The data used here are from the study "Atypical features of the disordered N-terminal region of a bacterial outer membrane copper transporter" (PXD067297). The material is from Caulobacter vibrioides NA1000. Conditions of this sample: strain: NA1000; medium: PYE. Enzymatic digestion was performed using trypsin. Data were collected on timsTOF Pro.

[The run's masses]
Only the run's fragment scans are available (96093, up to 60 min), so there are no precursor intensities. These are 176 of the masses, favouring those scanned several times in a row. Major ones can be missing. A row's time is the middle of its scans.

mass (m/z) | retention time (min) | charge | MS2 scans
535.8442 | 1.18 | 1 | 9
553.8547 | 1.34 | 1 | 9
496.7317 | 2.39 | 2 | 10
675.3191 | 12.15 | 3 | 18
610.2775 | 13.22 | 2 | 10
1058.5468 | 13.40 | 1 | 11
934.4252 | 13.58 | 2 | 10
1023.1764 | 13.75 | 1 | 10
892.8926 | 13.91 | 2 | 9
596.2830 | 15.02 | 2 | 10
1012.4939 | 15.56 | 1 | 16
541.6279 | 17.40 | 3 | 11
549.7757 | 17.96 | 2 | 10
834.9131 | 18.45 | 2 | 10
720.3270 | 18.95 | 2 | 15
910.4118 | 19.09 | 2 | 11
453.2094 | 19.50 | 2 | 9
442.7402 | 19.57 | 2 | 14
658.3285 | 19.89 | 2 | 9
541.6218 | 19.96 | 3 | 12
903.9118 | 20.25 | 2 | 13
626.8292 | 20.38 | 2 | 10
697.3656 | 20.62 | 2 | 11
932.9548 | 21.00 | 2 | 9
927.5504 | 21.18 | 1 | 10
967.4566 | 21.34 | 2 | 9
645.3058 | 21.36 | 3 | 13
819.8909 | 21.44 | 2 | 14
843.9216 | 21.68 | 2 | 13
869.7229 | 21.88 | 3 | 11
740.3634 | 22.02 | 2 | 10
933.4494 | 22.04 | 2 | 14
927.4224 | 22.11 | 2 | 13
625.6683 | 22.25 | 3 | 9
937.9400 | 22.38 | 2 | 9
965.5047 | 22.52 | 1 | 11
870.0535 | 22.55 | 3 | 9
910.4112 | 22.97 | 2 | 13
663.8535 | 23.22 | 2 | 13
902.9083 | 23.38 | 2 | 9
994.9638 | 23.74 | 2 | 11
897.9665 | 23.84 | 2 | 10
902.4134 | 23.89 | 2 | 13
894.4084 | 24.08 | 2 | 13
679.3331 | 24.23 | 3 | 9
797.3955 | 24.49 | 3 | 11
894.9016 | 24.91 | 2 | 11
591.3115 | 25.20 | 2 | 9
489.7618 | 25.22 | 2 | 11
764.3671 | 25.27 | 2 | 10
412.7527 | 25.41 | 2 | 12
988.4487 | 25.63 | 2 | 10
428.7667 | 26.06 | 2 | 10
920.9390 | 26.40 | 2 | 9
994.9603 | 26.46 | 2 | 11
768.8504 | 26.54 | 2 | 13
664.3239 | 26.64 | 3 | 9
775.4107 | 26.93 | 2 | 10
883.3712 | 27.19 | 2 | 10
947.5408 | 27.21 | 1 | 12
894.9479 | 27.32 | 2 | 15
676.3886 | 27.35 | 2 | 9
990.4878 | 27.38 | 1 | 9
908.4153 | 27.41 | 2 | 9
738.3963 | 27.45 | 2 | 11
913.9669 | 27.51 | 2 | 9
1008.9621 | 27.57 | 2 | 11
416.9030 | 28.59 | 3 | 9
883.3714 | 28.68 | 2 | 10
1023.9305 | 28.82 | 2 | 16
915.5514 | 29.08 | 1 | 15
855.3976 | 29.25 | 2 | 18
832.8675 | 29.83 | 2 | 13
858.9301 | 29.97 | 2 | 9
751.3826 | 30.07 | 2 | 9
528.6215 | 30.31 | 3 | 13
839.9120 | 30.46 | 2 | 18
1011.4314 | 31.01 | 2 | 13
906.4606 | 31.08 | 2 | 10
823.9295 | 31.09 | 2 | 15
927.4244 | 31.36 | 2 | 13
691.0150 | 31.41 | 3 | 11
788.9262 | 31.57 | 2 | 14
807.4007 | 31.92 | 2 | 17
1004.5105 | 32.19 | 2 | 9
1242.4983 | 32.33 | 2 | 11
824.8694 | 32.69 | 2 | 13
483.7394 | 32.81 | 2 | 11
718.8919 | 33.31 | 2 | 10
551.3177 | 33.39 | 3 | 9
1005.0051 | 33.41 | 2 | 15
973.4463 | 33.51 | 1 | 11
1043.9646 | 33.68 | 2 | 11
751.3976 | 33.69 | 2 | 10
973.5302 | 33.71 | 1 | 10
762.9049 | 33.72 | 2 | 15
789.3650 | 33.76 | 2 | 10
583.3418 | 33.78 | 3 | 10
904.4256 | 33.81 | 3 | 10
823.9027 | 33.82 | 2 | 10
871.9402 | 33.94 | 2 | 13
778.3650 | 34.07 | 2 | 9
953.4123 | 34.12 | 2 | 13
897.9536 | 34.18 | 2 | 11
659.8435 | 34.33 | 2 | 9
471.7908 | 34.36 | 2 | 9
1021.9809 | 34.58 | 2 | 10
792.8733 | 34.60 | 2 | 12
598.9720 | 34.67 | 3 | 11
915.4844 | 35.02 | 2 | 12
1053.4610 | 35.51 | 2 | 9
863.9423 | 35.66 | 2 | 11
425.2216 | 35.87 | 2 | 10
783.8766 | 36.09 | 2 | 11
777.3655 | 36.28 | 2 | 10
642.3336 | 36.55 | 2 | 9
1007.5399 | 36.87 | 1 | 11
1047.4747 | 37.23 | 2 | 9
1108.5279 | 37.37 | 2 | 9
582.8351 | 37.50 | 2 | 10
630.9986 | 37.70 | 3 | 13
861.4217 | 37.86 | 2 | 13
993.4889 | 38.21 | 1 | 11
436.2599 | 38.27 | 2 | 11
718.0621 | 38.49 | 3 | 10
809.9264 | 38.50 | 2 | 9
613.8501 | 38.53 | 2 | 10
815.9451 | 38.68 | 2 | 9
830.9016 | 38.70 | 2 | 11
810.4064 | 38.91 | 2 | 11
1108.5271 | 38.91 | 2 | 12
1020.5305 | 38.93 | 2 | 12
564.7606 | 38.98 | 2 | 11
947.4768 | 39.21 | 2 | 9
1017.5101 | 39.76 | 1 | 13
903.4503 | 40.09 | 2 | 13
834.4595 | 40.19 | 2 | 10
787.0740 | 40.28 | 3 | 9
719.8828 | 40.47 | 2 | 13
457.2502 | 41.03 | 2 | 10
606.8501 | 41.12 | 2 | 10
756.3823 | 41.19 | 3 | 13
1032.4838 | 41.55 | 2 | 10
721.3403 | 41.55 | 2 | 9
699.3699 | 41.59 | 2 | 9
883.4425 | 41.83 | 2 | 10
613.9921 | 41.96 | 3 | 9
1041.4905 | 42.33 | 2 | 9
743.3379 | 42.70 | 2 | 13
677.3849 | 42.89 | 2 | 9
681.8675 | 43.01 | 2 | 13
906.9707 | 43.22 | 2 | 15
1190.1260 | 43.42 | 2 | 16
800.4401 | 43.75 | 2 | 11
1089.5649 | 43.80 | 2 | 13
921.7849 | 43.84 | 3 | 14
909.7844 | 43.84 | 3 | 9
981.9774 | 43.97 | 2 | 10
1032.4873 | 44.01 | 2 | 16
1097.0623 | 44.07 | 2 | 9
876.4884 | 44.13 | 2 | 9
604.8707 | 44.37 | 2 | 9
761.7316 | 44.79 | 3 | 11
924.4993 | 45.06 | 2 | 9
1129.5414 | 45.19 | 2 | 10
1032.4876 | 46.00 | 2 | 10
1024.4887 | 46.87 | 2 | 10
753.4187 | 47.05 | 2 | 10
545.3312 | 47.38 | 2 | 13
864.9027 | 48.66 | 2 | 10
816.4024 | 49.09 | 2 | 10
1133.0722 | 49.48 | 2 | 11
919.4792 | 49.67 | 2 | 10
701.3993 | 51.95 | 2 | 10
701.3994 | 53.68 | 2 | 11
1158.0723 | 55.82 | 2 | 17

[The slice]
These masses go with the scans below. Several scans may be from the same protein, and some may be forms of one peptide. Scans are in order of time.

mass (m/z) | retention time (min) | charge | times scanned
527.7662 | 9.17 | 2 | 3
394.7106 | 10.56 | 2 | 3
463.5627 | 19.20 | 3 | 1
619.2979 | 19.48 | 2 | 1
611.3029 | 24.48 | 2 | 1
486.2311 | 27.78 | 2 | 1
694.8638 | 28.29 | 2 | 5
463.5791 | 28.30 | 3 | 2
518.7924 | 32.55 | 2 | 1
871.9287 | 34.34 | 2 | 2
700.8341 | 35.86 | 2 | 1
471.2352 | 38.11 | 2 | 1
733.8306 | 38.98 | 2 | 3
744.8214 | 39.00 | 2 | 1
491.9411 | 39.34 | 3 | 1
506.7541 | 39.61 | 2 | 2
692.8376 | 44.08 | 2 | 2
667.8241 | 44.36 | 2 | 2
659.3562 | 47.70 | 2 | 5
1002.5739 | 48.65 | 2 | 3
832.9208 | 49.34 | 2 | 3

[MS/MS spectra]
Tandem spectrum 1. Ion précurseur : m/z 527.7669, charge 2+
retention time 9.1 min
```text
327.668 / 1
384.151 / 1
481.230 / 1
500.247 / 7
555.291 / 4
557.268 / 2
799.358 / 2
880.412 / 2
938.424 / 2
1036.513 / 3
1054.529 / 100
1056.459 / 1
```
Match: VREDGPPER
P(correct): 0.99
Protein: Cytokinin riboside 5'-monophosphate phosphoribohydrolase (CCNA_00853, A0A0H3C6P1)
Marked peaks: b_6^2+ at 327.668 | b_4 at 500.247 | y_5 at 555.291 | b_5 at 557.268 | y_7 at 799.358 | b_8 at 880.412 | y_8-NH3 at 938.424 | precursor at 1054.529

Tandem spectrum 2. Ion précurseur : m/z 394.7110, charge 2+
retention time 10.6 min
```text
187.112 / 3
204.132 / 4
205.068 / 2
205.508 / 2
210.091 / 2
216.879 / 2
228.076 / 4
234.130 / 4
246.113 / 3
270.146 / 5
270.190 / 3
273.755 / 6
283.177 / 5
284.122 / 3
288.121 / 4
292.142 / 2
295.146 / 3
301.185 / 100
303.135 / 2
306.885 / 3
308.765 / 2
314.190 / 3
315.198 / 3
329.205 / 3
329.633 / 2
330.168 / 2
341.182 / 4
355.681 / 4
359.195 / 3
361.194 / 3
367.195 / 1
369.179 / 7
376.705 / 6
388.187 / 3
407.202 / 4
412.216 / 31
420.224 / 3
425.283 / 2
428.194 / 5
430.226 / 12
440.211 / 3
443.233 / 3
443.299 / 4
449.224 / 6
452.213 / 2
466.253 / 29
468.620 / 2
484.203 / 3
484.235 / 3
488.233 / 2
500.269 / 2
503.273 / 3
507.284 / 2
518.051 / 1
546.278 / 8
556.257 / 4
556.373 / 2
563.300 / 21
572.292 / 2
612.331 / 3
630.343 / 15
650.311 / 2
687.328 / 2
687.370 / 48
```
Match: TGSIEPGK
P(correct): 0.99
Protein: Imidazolonepropionase related amidohydrolase (CCNA_02050, A0A0H3C824)
Marked peaks: y_2 at 204.132 | y_3-H2O at 283.177 | internal EPG at 284.122 | y_3 at 301.185 | b_4-H2O at 341.182 | b_4 at 359.195 | y_4-H2O at 412.216 | y_4 at 430.226 | b_5 at 488.233 | y_6-H2O at 612.331 | y_6 at 630.343 | y_7 at 687.370

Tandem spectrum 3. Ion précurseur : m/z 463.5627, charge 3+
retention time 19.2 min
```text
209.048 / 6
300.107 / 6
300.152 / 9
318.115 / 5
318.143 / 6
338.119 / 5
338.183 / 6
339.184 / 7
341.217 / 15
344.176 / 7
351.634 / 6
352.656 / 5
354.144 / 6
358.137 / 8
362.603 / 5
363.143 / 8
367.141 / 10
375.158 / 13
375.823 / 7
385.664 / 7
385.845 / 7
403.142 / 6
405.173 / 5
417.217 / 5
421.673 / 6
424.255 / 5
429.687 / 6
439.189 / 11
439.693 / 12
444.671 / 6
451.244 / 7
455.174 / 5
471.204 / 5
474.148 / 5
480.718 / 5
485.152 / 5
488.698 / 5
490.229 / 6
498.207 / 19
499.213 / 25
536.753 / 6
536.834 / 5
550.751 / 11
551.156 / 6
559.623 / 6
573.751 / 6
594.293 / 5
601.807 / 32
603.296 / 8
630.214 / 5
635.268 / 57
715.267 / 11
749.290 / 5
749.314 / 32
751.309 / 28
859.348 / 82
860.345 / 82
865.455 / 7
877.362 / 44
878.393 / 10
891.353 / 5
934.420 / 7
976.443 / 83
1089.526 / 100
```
Match: GEILVQNHC(+57.02)YR
P(correct): 0.99
Protein: Imidazolonepropionase related amidohydrolase (CCNA_02050, A0A0H3C824)
Marked peaks: b_3 at 300.152 | y_4^2+ at 318.143 | y_2 at 338.183 | internal LVQ at 341.217 | y_5^2+ at 375.158 | y_6^2+ at 439.189 | y_6^2+ 13C at 439.693 | y_3 at 498.207 | y_8-NH3^2+ at 536.753 | y_9^2+ at 601.807 | y_4 at 635.268 | y_5 at 749.314 | y_6-NH3 at 860.345 | y_6 at 877.362 | y_7 at 976.443 | y_8 at 1089.526

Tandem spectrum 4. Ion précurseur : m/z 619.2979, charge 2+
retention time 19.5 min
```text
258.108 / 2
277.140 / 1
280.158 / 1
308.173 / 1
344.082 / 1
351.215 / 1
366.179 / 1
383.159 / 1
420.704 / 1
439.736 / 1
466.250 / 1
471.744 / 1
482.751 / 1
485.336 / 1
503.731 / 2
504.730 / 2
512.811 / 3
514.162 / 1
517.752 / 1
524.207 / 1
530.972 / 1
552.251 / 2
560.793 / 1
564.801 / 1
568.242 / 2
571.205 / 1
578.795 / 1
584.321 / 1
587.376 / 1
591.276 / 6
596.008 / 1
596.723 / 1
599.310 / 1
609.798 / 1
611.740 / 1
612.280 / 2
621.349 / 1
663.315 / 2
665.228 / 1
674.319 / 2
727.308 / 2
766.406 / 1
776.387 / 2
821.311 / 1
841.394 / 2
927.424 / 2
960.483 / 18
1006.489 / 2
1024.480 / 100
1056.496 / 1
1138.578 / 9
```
Match: NVPSLTM(+15.99)QGM(+15.99)K
P(correct): 0.85
Protein: Imidazolonepropionase related amidohydrolase (CCNA_02050, A0A0H3C824)
Marked peaks: y_7^2+ at 420.704 | y_9-H2O^2+ at 503.731 | y_6-CH4SO at 663.315 | internal PSLTM(+15.99)Q at 674.319 | y_6 at 727.308 | y_8 at 927.424 | y_9-CH4SO at 960.483 | y_9-H2O at 1006.489 | y_9 at 1024.480

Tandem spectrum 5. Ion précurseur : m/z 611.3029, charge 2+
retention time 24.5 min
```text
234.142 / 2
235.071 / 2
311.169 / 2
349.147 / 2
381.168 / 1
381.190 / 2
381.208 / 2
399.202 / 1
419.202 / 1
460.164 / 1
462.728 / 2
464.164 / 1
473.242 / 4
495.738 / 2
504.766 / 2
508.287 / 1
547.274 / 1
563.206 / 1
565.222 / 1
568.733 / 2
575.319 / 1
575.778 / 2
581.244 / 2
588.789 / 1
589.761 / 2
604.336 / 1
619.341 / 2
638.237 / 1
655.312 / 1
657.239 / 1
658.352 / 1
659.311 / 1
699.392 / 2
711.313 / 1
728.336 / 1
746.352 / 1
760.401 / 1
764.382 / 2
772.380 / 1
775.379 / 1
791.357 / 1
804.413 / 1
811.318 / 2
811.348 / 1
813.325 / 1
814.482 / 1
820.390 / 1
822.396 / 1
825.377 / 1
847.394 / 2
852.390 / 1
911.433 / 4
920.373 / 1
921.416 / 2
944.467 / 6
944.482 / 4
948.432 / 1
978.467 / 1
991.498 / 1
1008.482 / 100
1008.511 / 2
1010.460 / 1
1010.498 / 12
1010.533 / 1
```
Compared with scan 4, the neutral mass is about 15.99 Da lighter. Shifted by that mass: that scan's y_6 to 711.313, y_8 to 911.433, y_9 to 1008.482.
Match: NVPSLTM(+15.99)QGMK
P(correct): 0.55
Next best: NVPSLTMQGM(+15.99)K (confidence 0.20)
Protein: Imidazolonepropionase related amidohydrolase (CCNA_02050, A0A0H3C824), if the peptide is right
Marked peaks (best match): b_3 at 311.169 | internal M(+15.99)QGM at 464.164 | y_9-H2O^2+ at 495.738 | y_6 at 711.313 | y_7-CH4SO at 760.401 | y_8 at 911.433 | b_9 at 944.467 | y_9-CH4SO at 944.482 | y_9 at 1008.482

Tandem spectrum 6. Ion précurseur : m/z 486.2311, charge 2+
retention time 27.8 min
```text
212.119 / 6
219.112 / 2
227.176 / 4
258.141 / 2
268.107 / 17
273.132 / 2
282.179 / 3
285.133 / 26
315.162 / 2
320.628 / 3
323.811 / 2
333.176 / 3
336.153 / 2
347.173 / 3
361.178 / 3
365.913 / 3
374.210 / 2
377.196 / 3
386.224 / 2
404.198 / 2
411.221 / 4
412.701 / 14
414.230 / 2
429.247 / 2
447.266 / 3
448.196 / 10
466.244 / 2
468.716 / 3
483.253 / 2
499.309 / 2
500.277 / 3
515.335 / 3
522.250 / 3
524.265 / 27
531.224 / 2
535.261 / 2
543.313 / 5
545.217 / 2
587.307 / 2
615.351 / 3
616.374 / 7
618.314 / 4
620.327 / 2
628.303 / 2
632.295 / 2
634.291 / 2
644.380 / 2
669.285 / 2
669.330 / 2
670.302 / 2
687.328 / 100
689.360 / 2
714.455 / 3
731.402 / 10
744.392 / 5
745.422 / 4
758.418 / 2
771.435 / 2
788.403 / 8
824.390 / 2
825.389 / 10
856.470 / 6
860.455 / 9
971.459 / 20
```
Match: FHYFAMR
P(correct): 0.98
Protein: Cytokinin riboside 5'-monophosphate phosphoribohydrolase (CCNA_00853, A0A0H3C6P1)
Marked peaks: internal FA at 219.112 | b_2 at 285.133 | y_3 at 377.196 | y_6^2+ at 412.701 | b_3 at 448.196 | y_4 at 524.265 | y_5-NH3 at 670.302 | y_5 at 687.328 | y_6 at 824.390 | precursor at 971.459

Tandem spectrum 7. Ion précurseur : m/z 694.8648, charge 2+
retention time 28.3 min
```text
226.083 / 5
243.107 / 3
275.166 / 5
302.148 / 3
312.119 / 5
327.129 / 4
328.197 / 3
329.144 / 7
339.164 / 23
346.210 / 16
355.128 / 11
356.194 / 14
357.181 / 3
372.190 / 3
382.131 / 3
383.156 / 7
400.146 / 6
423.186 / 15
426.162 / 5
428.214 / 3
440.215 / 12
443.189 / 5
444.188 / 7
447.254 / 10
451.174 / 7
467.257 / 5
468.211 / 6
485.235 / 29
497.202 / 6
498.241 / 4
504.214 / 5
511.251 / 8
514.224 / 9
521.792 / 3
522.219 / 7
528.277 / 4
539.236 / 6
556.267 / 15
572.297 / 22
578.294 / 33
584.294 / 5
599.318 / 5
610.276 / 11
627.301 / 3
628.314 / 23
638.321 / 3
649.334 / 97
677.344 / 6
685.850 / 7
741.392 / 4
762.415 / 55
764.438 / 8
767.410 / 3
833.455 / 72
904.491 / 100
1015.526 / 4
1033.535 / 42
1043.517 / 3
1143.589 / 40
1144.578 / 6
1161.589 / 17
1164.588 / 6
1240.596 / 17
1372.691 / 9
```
Match: LNQEAAIAMTAGAK
P(correct): 0.99
Protein: Imidazolonepropionase related amidohydrolase (CCNA_02050, A0A0H3C824)
Marked peaks: internal NQ at 243.107 | y_3 at 275.166 | a_3 at 328.197 | internal QEA at 329.144 | b_3-NH3 at 339.164 | y_4 at 346.210 | b_3 at 356.194 | internal NQEA at 443.189 | y_5 at 447.254 | b_4-NH3 at 468.211 | b_4 at 485.235 | a_5 at 528.277 | b_5 at 556.267 | y_12-H2O^2+ at 572.297 | y_6 at 578.294 | a_6 at 599.318 | b_6-NH3 at 610.276 | b_6 at 627.301 | y_13^2+ at 638.321 | y_7 at 649.334 | precursor-H2O^2+ at 685.850 | y_8 at 762.415 | y_9 at 833.455 | y_10 at 904.491 | y_11-H2O at 1015.526 | y_11 at 1033.535 | b_10 at 1043.517 | y_12-H2O at 1143.589 | y_12-NH3 at 1144.578 | y_12 at 1161.589

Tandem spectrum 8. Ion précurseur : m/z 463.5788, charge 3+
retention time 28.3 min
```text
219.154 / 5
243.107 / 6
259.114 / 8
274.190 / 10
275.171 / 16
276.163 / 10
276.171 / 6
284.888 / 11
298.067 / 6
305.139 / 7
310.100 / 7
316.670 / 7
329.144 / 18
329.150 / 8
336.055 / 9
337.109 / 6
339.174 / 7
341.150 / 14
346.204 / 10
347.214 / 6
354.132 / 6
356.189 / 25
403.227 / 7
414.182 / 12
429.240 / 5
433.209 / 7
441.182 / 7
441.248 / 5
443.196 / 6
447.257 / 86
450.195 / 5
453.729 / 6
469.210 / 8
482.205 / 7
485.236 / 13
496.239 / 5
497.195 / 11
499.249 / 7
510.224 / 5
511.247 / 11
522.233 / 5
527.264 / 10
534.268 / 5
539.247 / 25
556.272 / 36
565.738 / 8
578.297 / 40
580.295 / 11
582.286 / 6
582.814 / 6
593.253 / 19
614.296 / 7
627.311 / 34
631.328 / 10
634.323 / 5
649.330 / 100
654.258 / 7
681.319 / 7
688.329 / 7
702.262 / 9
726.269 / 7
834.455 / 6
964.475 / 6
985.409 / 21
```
The same neutral mass as scan 7, at another charge and at about the same time. Recurring here: scan 7's b_4, b_5, b_6, y_3, y_4, y_5, y_6 and y_7.
Match: LNQEAAIAMTAGAK
P(correct): 0.99
Protein: Imidazolonepropionase related amidohydrolase (CCNA_02050, A0A0H3C824)
Marked peaks: internal NQ at 243.107 | y_3 at 275.171 | internal QEA at 329.144 | y_4 at 346.204 | b_3 at 356.189 | y_5-H2O at 429.240 | y_5 at 447.257 | b_4 at 485.236 | b_5-NH3 at 539.247 | b_5 at 556.272 | y_6 at 578.297 | b_6 at 627.311 | y_7-H2O at 631.328 | y_7 at 649.330

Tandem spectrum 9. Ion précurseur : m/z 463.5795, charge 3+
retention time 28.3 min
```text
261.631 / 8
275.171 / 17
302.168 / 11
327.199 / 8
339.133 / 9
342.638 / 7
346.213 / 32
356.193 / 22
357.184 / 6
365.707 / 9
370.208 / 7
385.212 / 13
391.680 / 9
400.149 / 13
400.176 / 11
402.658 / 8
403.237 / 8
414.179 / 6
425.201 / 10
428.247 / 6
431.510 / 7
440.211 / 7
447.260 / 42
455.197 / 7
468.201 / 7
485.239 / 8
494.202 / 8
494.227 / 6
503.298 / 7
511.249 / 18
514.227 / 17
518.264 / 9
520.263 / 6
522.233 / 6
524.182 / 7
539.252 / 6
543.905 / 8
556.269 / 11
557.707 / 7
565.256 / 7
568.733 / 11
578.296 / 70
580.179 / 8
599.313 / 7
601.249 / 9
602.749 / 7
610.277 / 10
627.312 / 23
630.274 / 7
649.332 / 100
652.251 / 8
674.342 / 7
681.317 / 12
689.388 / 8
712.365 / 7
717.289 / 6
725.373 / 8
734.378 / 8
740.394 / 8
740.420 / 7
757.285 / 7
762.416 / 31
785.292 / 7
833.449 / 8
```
The same neutral mass as scan 7, in a different charge state and at about the same time. Shared peaks include scan 7's b_6, y_3, y_4, y_5, y_6, y_7, y_8 and y_9.
Match: LNQEAAIAMTAGAK
P(correct): 0.99
Protein: Imidazolonepropionase related amidohydrolase (CCNA_02050, A0A0H3C824)
Marked peaks: y_3 at 275.171 | y_4 at 346.213 | b_3 at 356.193 | y_5 at 447.260 | b_4-NH3 at 468.201 | b_4 at 485.239 | b_5-NH3 at 539.252 | b_5 at 556.269 | y_6 at 578.296 | a_6 at 599.313 | b_6-NH3 at 610.277 | b_6 at 627.312 | y_7 at 649.332 | b_7 at 740.394 | y_8 at 762.416 | y_9 at 833.449

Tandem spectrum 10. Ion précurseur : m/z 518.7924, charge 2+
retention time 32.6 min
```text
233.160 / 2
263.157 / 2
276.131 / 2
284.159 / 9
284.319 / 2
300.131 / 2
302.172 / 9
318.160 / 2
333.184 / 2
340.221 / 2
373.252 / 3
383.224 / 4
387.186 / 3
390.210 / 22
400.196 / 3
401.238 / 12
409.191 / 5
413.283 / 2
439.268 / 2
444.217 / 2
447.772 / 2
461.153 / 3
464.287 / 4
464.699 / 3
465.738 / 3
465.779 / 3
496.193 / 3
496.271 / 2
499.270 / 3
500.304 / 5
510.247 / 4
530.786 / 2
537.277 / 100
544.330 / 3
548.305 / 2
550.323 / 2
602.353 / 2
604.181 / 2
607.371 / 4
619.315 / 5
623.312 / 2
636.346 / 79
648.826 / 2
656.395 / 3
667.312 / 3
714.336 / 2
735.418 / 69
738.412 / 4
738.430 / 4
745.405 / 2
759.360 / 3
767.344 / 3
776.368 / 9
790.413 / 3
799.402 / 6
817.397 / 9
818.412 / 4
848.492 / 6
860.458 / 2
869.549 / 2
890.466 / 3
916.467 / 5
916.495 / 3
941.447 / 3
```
Match: STIVVFGSAR
P(correct): 0.99
Protein: Cytokinin riboside 5'-monophosphate phosphoribohydrolase (CCNA_00853, A0A0H3C6P1)
Marked peaks: b_3-H2O at 284.159 | b_3 at 302.172 | y_3 at 333.184 | b_4-H2O at 383.224 | y_4 at 390.210 | b_4 at 401.238 | b_5 at 500.304 | y_5 at 537.277 | y_6-NH3 at 619.315 | y_6 at 636.346 | y_7 at 735.418 | y_8 at 848.492

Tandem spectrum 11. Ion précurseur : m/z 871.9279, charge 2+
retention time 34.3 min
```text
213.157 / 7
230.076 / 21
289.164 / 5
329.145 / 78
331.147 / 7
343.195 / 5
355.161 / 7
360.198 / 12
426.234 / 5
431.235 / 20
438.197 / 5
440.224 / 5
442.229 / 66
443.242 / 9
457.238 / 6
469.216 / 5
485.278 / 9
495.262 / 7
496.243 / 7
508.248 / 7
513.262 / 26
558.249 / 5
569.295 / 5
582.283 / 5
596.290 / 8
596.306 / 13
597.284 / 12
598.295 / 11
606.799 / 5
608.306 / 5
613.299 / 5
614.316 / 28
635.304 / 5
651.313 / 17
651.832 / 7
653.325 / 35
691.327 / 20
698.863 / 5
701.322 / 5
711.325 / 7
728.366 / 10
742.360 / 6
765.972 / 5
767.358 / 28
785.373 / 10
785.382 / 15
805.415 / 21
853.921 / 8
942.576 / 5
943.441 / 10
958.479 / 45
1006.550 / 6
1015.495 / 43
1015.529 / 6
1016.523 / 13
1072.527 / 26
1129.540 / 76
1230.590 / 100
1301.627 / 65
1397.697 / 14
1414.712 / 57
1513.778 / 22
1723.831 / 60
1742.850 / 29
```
Match: DNVIATGGGPGLMEAANR
P(correct): 0.99
Protein: Cytokinin riboside 5'-monophosphate phosphoribohydrolase (CCNA_00853, A0A0H3C6P1)
Marked peaks: internal VI at 213.157 | b_2 at 230.076 | y_2 at 289.164 | b_3 at 329.145 | internal IATG at 343.195 | y_3 at 360.198 | y_4 at 431.235 | b_4 at 442.229 | b_5-H2O at 495.262 | b_5-NH3 at 496.243 | y_10^2+ at 508.248 | b_5 at 513.262 | b_6-H2O at 596.306 | b_6-NH3 at 597.284 | y_13-H2O^2+ at 606.799 | b_6 at 614.316 | y_14^2+ at 651.313 | b_7-H2O at 653.325 | y_6 at 691.327 | y_15-H2O^2+ at 698.863 | b_8-NH3 at 711.325 | b_8 at 728.366 | b_9-H2O at 767.358 | b_9 at 785.382 | y_17-H2O^2+ at 805.415 | y_9 at 958.479 | y_10 at 1015.495 | y_11 at 1072.527 | y_12 at 1129.540 | y_13 at 1230.590 | y_14 at 1301.627 | y_15-NH3 at 1397.697 | y_15 at 1414.712 | y_16 at 1513.778 | precursor at 1742.850

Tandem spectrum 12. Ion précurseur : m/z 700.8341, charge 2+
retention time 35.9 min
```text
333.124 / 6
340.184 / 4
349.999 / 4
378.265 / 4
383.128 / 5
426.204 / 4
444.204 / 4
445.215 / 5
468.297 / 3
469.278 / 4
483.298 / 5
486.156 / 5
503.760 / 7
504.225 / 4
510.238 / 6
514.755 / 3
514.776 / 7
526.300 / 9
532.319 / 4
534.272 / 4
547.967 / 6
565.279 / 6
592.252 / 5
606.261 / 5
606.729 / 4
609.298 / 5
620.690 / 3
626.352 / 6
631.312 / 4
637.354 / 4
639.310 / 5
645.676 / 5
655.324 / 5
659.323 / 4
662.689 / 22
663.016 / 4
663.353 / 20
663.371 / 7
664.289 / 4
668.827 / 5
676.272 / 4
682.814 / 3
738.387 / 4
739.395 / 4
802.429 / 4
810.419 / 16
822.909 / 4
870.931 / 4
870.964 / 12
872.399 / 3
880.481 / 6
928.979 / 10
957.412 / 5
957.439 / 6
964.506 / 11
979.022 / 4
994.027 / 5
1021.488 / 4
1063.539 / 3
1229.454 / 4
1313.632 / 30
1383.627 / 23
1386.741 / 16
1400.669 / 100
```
Match: SPSTAM(+15.99)ANVFGFR
P(correct): 0.90
Protein: Imidazolonepropionase related amidohydrolase (CCNA_02050, A0A0H3C824)
Marked peaks: b_5-H2O at 426.204 | b_5 at 444.204 | y_9^2+ at 514.755 | y_10^2+ at 565.279 | y_6 at 739.395 | y_7 at 810.419 | y_9-CH4SO at 964.506 | y_12 at 1313.632 | precursor at 1400.669

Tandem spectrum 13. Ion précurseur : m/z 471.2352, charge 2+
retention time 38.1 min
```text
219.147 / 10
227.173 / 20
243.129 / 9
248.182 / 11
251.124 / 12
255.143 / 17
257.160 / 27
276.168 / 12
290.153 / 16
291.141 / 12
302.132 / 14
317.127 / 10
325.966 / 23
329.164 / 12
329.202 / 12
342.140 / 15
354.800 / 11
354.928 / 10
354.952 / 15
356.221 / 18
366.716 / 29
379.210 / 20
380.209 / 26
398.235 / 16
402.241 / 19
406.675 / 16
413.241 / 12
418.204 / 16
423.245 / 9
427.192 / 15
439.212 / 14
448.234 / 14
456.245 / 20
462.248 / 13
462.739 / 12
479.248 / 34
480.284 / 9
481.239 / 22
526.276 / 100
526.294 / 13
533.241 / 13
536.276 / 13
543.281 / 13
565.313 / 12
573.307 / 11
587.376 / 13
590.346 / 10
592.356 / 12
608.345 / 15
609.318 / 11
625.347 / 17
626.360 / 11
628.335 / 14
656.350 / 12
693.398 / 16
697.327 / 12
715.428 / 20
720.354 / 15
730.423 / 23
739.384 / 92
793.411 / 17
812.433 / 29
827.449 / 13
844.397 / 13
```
Match: MANVFGFR
P(correct): 0.98
Protein: Imidazolonepropionase related amidohydrolase (CCNA_02050, A0A0H3C824)
Marked peaks: b_3 at 317.127 | y_3 at 379.210 | y_4 at 526.276 | y_5 at 625.347 | y_6 at 739.384 | y_7-NH3 at 793.411

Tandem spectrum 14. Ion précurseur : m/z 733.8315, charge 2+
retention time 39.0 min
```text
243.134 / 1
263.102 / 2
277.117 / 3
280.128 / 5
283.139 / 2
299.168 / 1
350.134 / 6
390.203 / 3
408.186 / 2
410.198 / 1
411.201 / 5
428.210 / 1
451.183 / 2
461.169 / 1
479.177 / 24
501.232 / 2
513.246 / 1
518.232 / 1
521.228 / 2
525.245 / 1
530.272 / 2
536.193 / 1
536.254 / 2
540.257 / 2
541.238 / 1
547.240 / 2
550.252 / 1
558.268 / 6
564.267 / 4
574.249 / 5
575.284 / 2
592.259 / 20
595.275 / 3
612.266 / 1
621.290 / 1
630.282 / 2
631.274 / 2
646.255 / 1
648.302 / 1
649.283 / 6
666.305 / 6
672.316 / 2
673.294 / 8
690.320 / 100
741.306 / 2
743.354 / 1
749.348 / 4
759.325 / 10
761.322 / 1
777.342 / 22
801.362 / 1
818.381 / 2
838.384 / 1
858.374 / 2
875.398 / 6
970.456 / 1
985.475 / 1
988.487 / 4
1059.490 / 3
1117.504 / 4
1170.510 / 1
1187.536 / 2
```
Match: SDFELGQPGQGAFN
P(correct): 0.99
Protein: Imidazolonepropionase related amidohydrolase (CCNA_02050, A0A0H3C824)
Marked peaks: internal EL at 243.134 | y_2-NH3 at 263.102 | internal FE at 277.117 | y_2 at 280.128 | internal GQP at 283.139 | b_3 at 350.134 | internal FEL at 390.203 | y_4 at 408.186 | internal QPGQ at 411.201 | a_4 at 451.183 | b_4-H2O at 461.169 | b_4 at 479.177 | y_5 at 536.254 | internal PGQGAF at 558.268 | a_5 at 564.267 | b_5-H2O at 574.249 | b_5 at 592.259 | a_6 at 621.290 | b_6-H2O at 631.274 | b_6 at 649.283 | y_7-NH3 at 673.294 | y_7 at 690.320 | a_7 at 749.348 | b_7-H2O at 759.325 | b_7 at 777.342 | y_8-NH3 at 801.362 | y_8 at 818.381 | y_9-NH3 at 858.374 | y_9 at 875.398 | y_10 at 988.487 | b_10 at 1059.490 | b_12-NH3 at 1170.510 | b_12 at 1187.536

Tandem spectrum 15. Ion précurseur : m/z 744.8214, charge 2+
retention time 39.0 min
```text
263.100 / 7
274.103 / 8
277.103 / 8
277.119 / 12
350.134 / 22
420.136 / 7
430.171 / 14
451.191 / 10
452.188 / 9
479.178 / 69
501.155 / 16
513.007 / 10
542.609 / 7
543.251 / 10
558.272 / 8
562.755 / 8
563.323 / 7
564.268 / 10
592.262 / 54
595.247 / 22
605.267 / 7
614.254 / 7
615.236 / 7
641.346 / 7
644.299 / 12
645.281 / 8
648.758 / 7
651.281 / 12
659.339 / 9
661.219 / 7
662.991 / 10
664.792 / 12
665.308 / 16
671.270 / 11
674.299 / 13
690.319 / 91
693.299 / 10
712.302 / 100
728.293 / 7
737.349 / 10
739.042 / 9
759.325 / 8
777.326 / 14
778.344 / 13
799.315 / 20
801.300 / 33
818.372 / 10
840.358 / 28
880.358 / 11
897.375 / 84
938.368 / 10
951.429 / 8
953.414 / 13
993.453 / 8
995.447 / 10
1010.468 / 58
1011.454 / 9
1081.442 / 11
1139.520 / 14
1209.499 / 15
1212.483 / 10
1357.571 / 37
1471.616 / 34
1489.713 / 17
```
Match: unknown

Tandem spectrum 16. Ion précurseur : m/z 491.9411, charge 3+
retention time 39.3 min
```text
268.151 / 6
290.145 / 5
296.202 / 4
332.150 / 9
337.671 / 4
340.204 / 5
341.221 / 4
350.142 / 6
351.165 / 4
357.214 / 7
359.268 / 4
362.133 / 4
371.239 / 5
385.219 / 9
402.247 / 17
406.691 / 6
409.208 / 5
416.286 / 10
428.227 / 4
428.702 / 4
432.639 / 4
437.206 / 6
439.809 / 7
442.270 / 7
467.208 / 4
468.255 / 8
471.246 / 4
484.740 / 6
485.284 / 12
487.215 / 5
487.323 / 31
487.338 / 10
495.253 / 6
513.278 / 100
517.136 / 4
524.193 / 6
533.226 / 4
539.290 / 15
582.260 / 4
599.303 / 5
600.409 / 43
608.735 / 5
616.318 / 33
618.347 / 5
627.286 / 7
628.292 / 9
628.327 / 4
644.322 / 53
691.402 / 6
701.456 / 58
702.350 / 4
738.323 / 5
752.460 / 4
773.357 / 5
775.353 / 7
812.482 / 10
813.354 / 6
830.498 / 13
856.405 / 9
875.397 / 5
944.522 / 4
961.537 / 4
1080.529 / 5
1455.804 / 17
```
Match: RDLQMETLAGVLK
P(correct): 0.99
Protein: Imidazolonepropionase related amidohydrolase (CCNA_02050, A0A0H3C824)
Marked peaks: internal LAGV at 341.221 | y_3 at 359.268 | b_3 at 385.219 | y_4 at 416.286 | b_7-H2O^2+ at 428.702 | a_4 at 485.284 | y_5 at 487.323 | b_4 at 513.278 | b_11-NH3^2+ at 599.303 | y_6 at 600.409 | b_5-NH3 at 627.286 | b_5 at 644.322 | y_7 at 701.456 | b_6 at 773.357 | y_8-H2O at 812.482 | y_8 at 830.498 | b_7-H2O at 856.405 | y_9 at 961.537

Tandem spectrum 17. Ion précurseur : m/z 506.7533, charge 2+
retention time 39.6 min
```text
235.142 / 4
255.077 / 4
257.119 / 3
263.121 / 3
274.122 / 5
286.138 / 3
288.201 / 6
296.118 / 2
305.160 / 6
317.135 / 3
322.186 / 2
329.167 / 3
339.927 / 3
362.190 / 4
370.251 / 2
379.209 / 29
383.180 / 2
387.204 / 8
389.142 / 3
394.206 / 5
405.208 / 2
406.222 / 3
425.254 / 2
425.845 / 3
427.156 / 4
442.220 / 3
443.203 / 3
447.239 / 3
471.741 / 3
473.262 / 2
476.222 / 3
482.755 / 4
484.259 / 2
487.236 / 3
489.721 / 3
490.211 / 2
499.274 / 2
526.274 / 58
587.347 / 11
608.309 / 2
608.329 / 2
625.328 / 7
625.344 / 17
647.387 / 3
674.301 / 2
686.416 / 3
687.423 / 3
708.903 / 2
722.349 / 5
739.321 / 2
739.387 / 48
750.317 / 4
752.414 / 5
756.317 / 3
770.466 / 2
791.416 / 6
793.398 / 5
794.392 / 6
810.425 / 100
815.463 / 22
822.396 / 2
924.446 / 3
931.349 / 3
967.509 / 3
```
Compared with scan 13, the neutral mass is about 71.04 Da heavier. Recurring here: that scan's y_3, y_4, y_5 and y_6.
Match: AMANVFGFR
P(correct): 0.99
Protein: Imidazolonepropionase related amidohydrolase (CCNA_02050, A0A0H3C824)
Marked peaks: b_3 at 274.122 | y_2-NH3 at 305.160 | y_2 at 322.186 | y_3 at 379.209 | b_5 at 487.236 | y_4 at 526.274 | y_5 at 625.344 | b_7-NH3 at 674.301 | y_6 at 739.387 | y_7-NH3 at 793.398 | y_7 at 810.425 | y_8-NH3 at 924.446

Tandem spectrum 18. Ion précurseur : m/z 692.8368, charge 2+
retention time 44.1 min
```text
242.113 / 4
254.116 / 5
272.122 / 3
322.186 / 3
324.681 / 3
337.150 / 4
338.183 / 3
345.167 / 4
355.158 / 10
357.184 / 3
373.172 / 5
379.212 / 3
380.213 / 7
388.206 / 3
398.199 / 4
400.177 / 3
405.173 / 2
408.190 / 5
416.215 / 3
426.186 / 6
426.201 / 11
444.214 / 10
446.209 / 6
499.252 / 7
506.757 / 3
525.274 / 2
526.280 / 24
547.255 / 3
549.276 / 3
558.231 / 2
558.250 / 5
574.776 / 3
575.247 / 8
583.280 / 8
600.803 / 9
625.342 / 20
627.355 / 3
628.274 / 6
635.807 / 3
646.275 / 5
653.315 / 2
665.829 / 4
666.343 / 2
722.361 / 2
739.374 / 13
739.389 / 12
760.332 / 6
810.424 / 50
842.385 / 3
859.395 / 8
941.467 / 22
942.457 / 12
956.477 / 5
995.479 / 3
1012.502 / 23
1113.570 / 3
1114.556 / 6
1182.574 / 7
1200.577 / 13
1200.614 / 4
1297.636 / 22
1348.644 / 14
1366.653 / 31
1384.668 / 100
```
Relative to scan 12, this peptide measures about 15.99 Da lighter. The peaks in common include that scan's b_5, y_6 and y_7. Shifted by that mass, divided by the ion's charge: that scan's y_9^2+ to 506.757, y_12 to 1297.636.
Match: SPSTAMANVFGFR
P(correct): 0.99
Protein: Imidazolonepropionase related amidohydrolase (CCNA_02050, A0A0H3C824)
Marked peaks: b_3-H2O at 254.116 | b_3 at 272.122 | y_2 at 322.186 | b_4-H2O at 355.158 | b_4 at 373.172 | y_3 at 379.212 | a_5 at 416.215 | b_5-H2O at 426.201 | b_5 at 444.214 | y_9^2+ at 506.757 | y_4 at 526.280 | a_6 at 547.255 | b_6 at 575.247 | y_11^2+ at 600.803 | y_5 at 625.342 | b_7-H2O at 628.274 | b_7 at 646.275 | y_6-NH3 at 722.361 | y_6 at 739.389 | b_8 at 760.332 | y_7 at 810.424 | b_9-NH3 at 842.385 | b_9 at 859.395 | y_8 at 941.467 | y_9-NH3 at 995.479 | y_9 at 1012.502 | y_10 at 1113.570 | y_11-H2O at 1182.574 | y_11 at 1200.577 | y_12 at 1297.636 | precursor at 1384.668

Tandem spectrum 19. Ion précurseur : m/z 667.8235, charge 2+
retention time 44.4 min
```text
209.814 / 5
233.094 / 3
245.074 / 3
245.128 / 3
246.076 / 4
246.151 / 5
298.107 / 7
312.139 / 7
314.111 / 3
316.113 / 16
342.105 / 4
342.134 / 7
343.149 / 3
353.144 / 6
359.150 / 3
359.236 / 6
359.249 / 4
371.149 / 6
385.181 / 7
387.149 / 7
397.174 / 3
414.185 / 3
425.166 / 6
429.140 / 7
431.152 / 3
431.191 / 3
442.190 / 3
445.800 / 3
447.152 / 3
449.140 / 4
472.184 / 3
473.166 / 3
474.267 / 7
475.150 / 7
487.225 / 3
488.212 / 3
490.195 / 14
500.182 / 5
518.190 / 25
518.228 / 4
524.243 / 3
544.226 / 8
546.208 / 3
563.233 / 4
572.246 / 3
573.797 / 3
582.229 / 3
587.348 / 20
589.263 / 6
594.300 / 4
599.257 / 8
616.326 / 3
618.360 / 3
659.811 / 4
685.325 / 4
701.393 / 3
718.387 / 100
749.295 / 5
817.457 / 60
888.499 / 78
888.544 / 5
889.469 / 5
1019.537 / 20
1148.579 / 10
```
Match: ADEMAVMIDIAR
P(correct): 0.99
Protein: Imidazolonepropionase related amidohydrolase (CCNA_02050, A0A0H3C824)
Marked peaks: internal DE at 245.074 | b_3-H2O at 298.107 | b_3 at 316.113 | y_3 at 359.236 | b_4-H2O at 429.140 | internal EMAV at 431.191 | b_4 at 447.152 | y_4 at 474.267 | a_5 at 490.195 | b_5-H2O at 500.182 | b_5 at 518.190 | y_5 at 587.348 | y_6 at 718.387 | y_7 at 817.457 | y_8 at 888.499 | y_9 at 1019.537 | y_10 at 1148.579

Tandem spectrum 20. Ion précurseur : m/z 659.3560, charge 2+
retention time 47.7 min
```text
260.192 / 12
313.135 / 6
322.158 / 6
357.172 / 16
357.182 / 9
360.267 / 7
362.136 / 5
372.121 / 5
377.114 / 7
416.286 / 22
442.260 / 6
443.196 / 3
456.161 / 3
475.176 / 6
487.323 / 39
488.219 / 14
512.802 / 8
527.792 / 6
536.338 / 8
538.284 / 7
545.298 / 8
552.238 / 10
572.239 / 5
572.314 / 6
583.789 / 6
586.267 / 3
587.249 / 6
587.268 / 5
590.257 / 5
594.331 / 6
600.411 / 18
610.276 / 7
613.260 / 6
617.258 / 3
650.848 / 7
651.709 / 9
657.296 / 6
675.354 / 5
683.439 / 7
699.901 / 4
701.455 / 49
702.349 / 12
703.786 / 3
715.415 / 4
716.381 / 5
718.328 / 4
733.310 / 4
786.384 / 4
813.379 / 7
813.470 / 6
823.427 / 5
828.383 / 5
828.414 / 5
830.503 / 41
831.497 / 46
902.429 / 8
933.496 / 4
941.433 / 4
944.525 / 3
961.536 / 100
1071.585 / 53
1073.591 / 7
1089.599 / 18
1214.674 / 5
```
Against scan 16, this peptide measures about 156.10 Da lighter. Recurring here: that scan's y_4, y_5, y_6, y_7, y_8 and y_9. Shifted by that mass: scan 16's b_4 to 357.172 (b_3 here), b_5 to 488.219 (b_4 here), b_6 to 617.258 (b_5 here).
Match: DLQMETLAGVLK
P(correct): 0.99
Protein: Imidazolonepropionase related amidohydrolase (CCNA_02050, A0A0H3C824)
Marked peaks: y_2 at 260.192 | b_3 at 357.172 | internal MET at 362.136 | y_4 at 416.286 | y_5 at 487.323 | b_4 at 488.219 | y_10^2+ at 545.298 | y_6 at 600.411 | b_5 at 617.258 | precursor-NH3^2+ at 650.848 | y_7-H2O at 683.439 | y_7 at 701.455 | b_7-H2O at 813.379 | y_8-NH3 at 813.470 | y_8 at 830.503 | b_8 at 902.429 | b_9-H2O at 941.433 | y_9-NH3 at 944.525 | y_9 at 961.536 | y_10-H2O at 1071.585 | y_10 at 1089.599

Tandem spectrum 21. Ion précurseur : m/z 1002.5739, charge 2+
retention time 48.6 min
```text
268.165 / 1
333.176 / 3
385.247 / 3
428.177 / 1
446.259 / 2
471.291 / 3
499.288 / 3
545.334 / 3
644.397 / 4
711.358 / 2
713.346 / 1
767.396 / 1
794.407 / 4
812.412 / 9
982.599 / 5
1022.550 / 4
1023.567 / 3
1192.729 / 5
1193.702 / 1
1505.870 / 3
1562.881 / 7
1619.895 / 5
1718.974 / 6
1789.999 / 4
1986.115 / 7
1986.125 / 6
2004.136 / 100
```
Match: ITAVGGPDTPIPAGIVVIDAK
P(correct): 0.99
Protein: Imidazolonepropionase related amidohydrolase (CCNA_02050, A0A0H3C824)
Marked peaks: b_3-H2O at 268.165 | y_3 at 333.176 | b_4 at 385.247 | y_4 at 446.259 | a_6 at 471.291 | b_6 at 499.288 | y_5 at 545.334 | y_6 at 644.397 | b_8 at 711.358 | b_9-H2O at 794.407 | b_9 at 812.412 | y_10 at 982.599 | b_11 at 1022.550 | y_12 at 1192.729 | y_15 at 1505.870 | y_16 at 1562.881 | y_17 at 1619.895 | y_18 at 1718.974 | y_19 at 1789.999 | precursor at 2004.136

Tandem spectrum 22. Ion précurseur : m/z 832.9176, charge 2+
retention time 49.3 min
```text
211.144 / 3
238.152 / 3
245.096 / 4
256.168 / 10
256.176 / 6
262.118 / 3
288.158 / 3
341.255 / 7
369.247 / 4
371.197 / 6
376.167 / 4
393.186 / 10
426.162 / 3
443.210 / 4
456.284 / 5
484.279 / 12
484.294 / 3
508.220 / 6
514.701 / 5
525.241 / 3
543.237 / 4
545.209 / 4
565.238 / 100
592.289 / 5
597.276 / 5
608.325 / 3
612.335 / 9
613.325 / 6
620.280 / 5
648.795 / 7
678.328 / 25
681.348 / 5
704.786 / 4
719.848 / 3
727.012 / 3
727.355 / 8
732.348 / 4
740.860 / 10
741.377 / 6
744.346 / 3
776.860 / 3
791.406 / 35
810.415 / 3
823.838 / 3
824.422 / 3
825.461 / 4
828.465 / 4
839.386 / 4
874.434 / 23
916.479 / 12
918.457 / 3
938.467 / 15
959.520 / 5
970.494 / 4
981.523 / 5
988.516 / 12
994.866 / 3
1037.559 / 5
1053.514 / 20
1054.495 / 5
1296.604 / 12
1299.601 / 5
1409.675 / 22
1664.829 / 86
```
Match: LAALDQDFLLGDSMR
P(correct): 0.99
Protein: Cytokinin riboside 5'-monophosphate phosphoribohydrolase (CCNA_00853, A0A0H3C6P1)
Marked peaks: b_3-H2O at 238.152 | b_3 at 256.168 | a_4 at 341.255 | b_4 at 369.247 | y_3-NH3 at 376.167 | y_3 at 393.186 | a_5 at 456.284 | b_5 at 484.279 | y_4 at 508.220 | y_5 at 565.238 | b_6 at 612.335 | y_11^2+ at 648.795 | y_6 at 678.328 | b_7 at 727.355 | y_13-NH3^2+ at 732.348 | y_13^2+ at 740.860 | y_7 at 791.406 | precursor-NH3^2+ at 824.422 | b_8 at 874.434 | y_8 at 938.467 | b_9-NH3 at 970.494 | y_9 at 1053.514 | y_11 at 1296.604 | y_12 at 1409.675 | precursor at 1664.829

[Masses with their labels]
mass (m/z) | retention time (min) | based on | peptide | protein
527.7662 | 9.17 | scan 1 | VREDGPPER | Cytokinin riboside 5'-monophosphate phosphoribohydrolase (A0A0H3C6P1)
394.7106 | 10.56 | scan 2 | TGSIEPGK | Imidazolonepropionase related amidohydrolase (A0A0H3C824)
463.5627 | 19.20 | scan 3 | GEILVQNHC(+57.02)YR | Imidazolonepropionase related amidohydrolase (A0A0H3C824)
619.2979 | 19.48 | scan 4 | NVPSLTM(+15.99)QGM(+15.99)K | Imidazolonepropionase related amidohydrolase (A0A0H3C824)
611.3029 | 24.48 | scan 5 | NVPSLTM(+15.99)QGMK (uncertain) | Imidazolonepropionase related amidohydrolase (A0A0H3C824), if the peptide is right
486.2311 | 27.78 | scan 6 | FHYFAMR | Cytokinin riboside 5'-monophosphate phosphoribohydrolase (A0A0H3C6P1)
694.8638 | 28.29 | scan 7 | LNQEAAIAMTAGAK | Imidazolonepropionase related amidohydrolase (A0A0H3C824)
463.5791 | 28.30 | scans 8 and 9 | LNQEAAIAMTAGAK | Imidazolonepropionase related amidohydrolase (A0A0H3C824)
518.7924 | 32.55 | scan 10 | STIVVFGSAR | Cytokinin riboside 5'-monophosphate phosphoribohydrolase (A0A0H3C6P1)
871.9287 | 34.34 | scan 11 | DNVIATGGGPGLMEAANR | Cytokinin riboside 5'-monophosphate phosphoribohydrolase (A0A0H3C6P1)
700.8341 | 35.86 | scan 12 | SPSTAM(+15.99)ANVFGFR | Imidazolonepropionase related amidohydrolase (A0A0H3C824)
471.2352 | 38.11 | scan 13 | MANVFGFR | Imidazolonepropionase related amidohydrolase (A0A0H3C824)
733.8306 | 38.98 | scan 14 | SDFELGQPGQGAFN | Imidazolonepropionase related amidohydrolase (A0A0H3C824)
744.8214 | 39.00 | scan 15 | no label | -
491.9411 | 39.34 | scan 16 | RDLQMETLAGVLK | Imidazolonepropionase related amidohydrolase (A0A0H3C824)
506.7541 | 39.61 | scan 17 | AMANVFGFR | Imidazolonepropionase related amidohydrolase (A0A0H3C824)
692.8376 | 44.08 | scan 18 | SPSTAMANVFGFR | Imidazolonepropionase related amidohydrolase (A0A0H3C824)
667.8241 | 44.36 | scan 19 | ADEMAVMIDIAR | Imidazolonepropionase related amidohydrolase (A0A0H3C824)
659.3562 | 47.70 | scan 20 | DLQMETLAGVLK | Imidazolonepropionase related amidohydrolase (A0A0H3C824)
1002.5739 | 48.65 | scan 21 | ITAVGGPDTPIPAGIVVIDAK | Imidazolonepropionase related amidohydrolase (A0A0H3C824)
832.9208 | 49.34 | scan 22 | LAALDQDFLLGDSMR | Cytokinin riboside 5'-monophosphate phosphoribohydrolase (A0A0H3C6P1)

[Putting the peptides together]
- Scans 1, 6, 10, 11 and 22: 5 peptides of Cytokinin riboside 5'-monophosphate phosphoribohydrolase (CCNA_00853, A0A0H3C6P1). These scans cover residues 18-32, 54-72, 102-119 and 153-159 of its 255 residues.
- Scans 2, 3, 4, 7, 8, 9, 12, 13, 14, 16, 17, 18, 19, 20 and 21: 12 peptides of Imidazolonepropionase related amidohydrolase (CCNA_02050, A0A0H3C824). These scans cover residues 98-118, 201-211, 237-249, 280-315, 388-401, 429-436 and 476-489 of its 489 residues. Scan 5 may belong here too.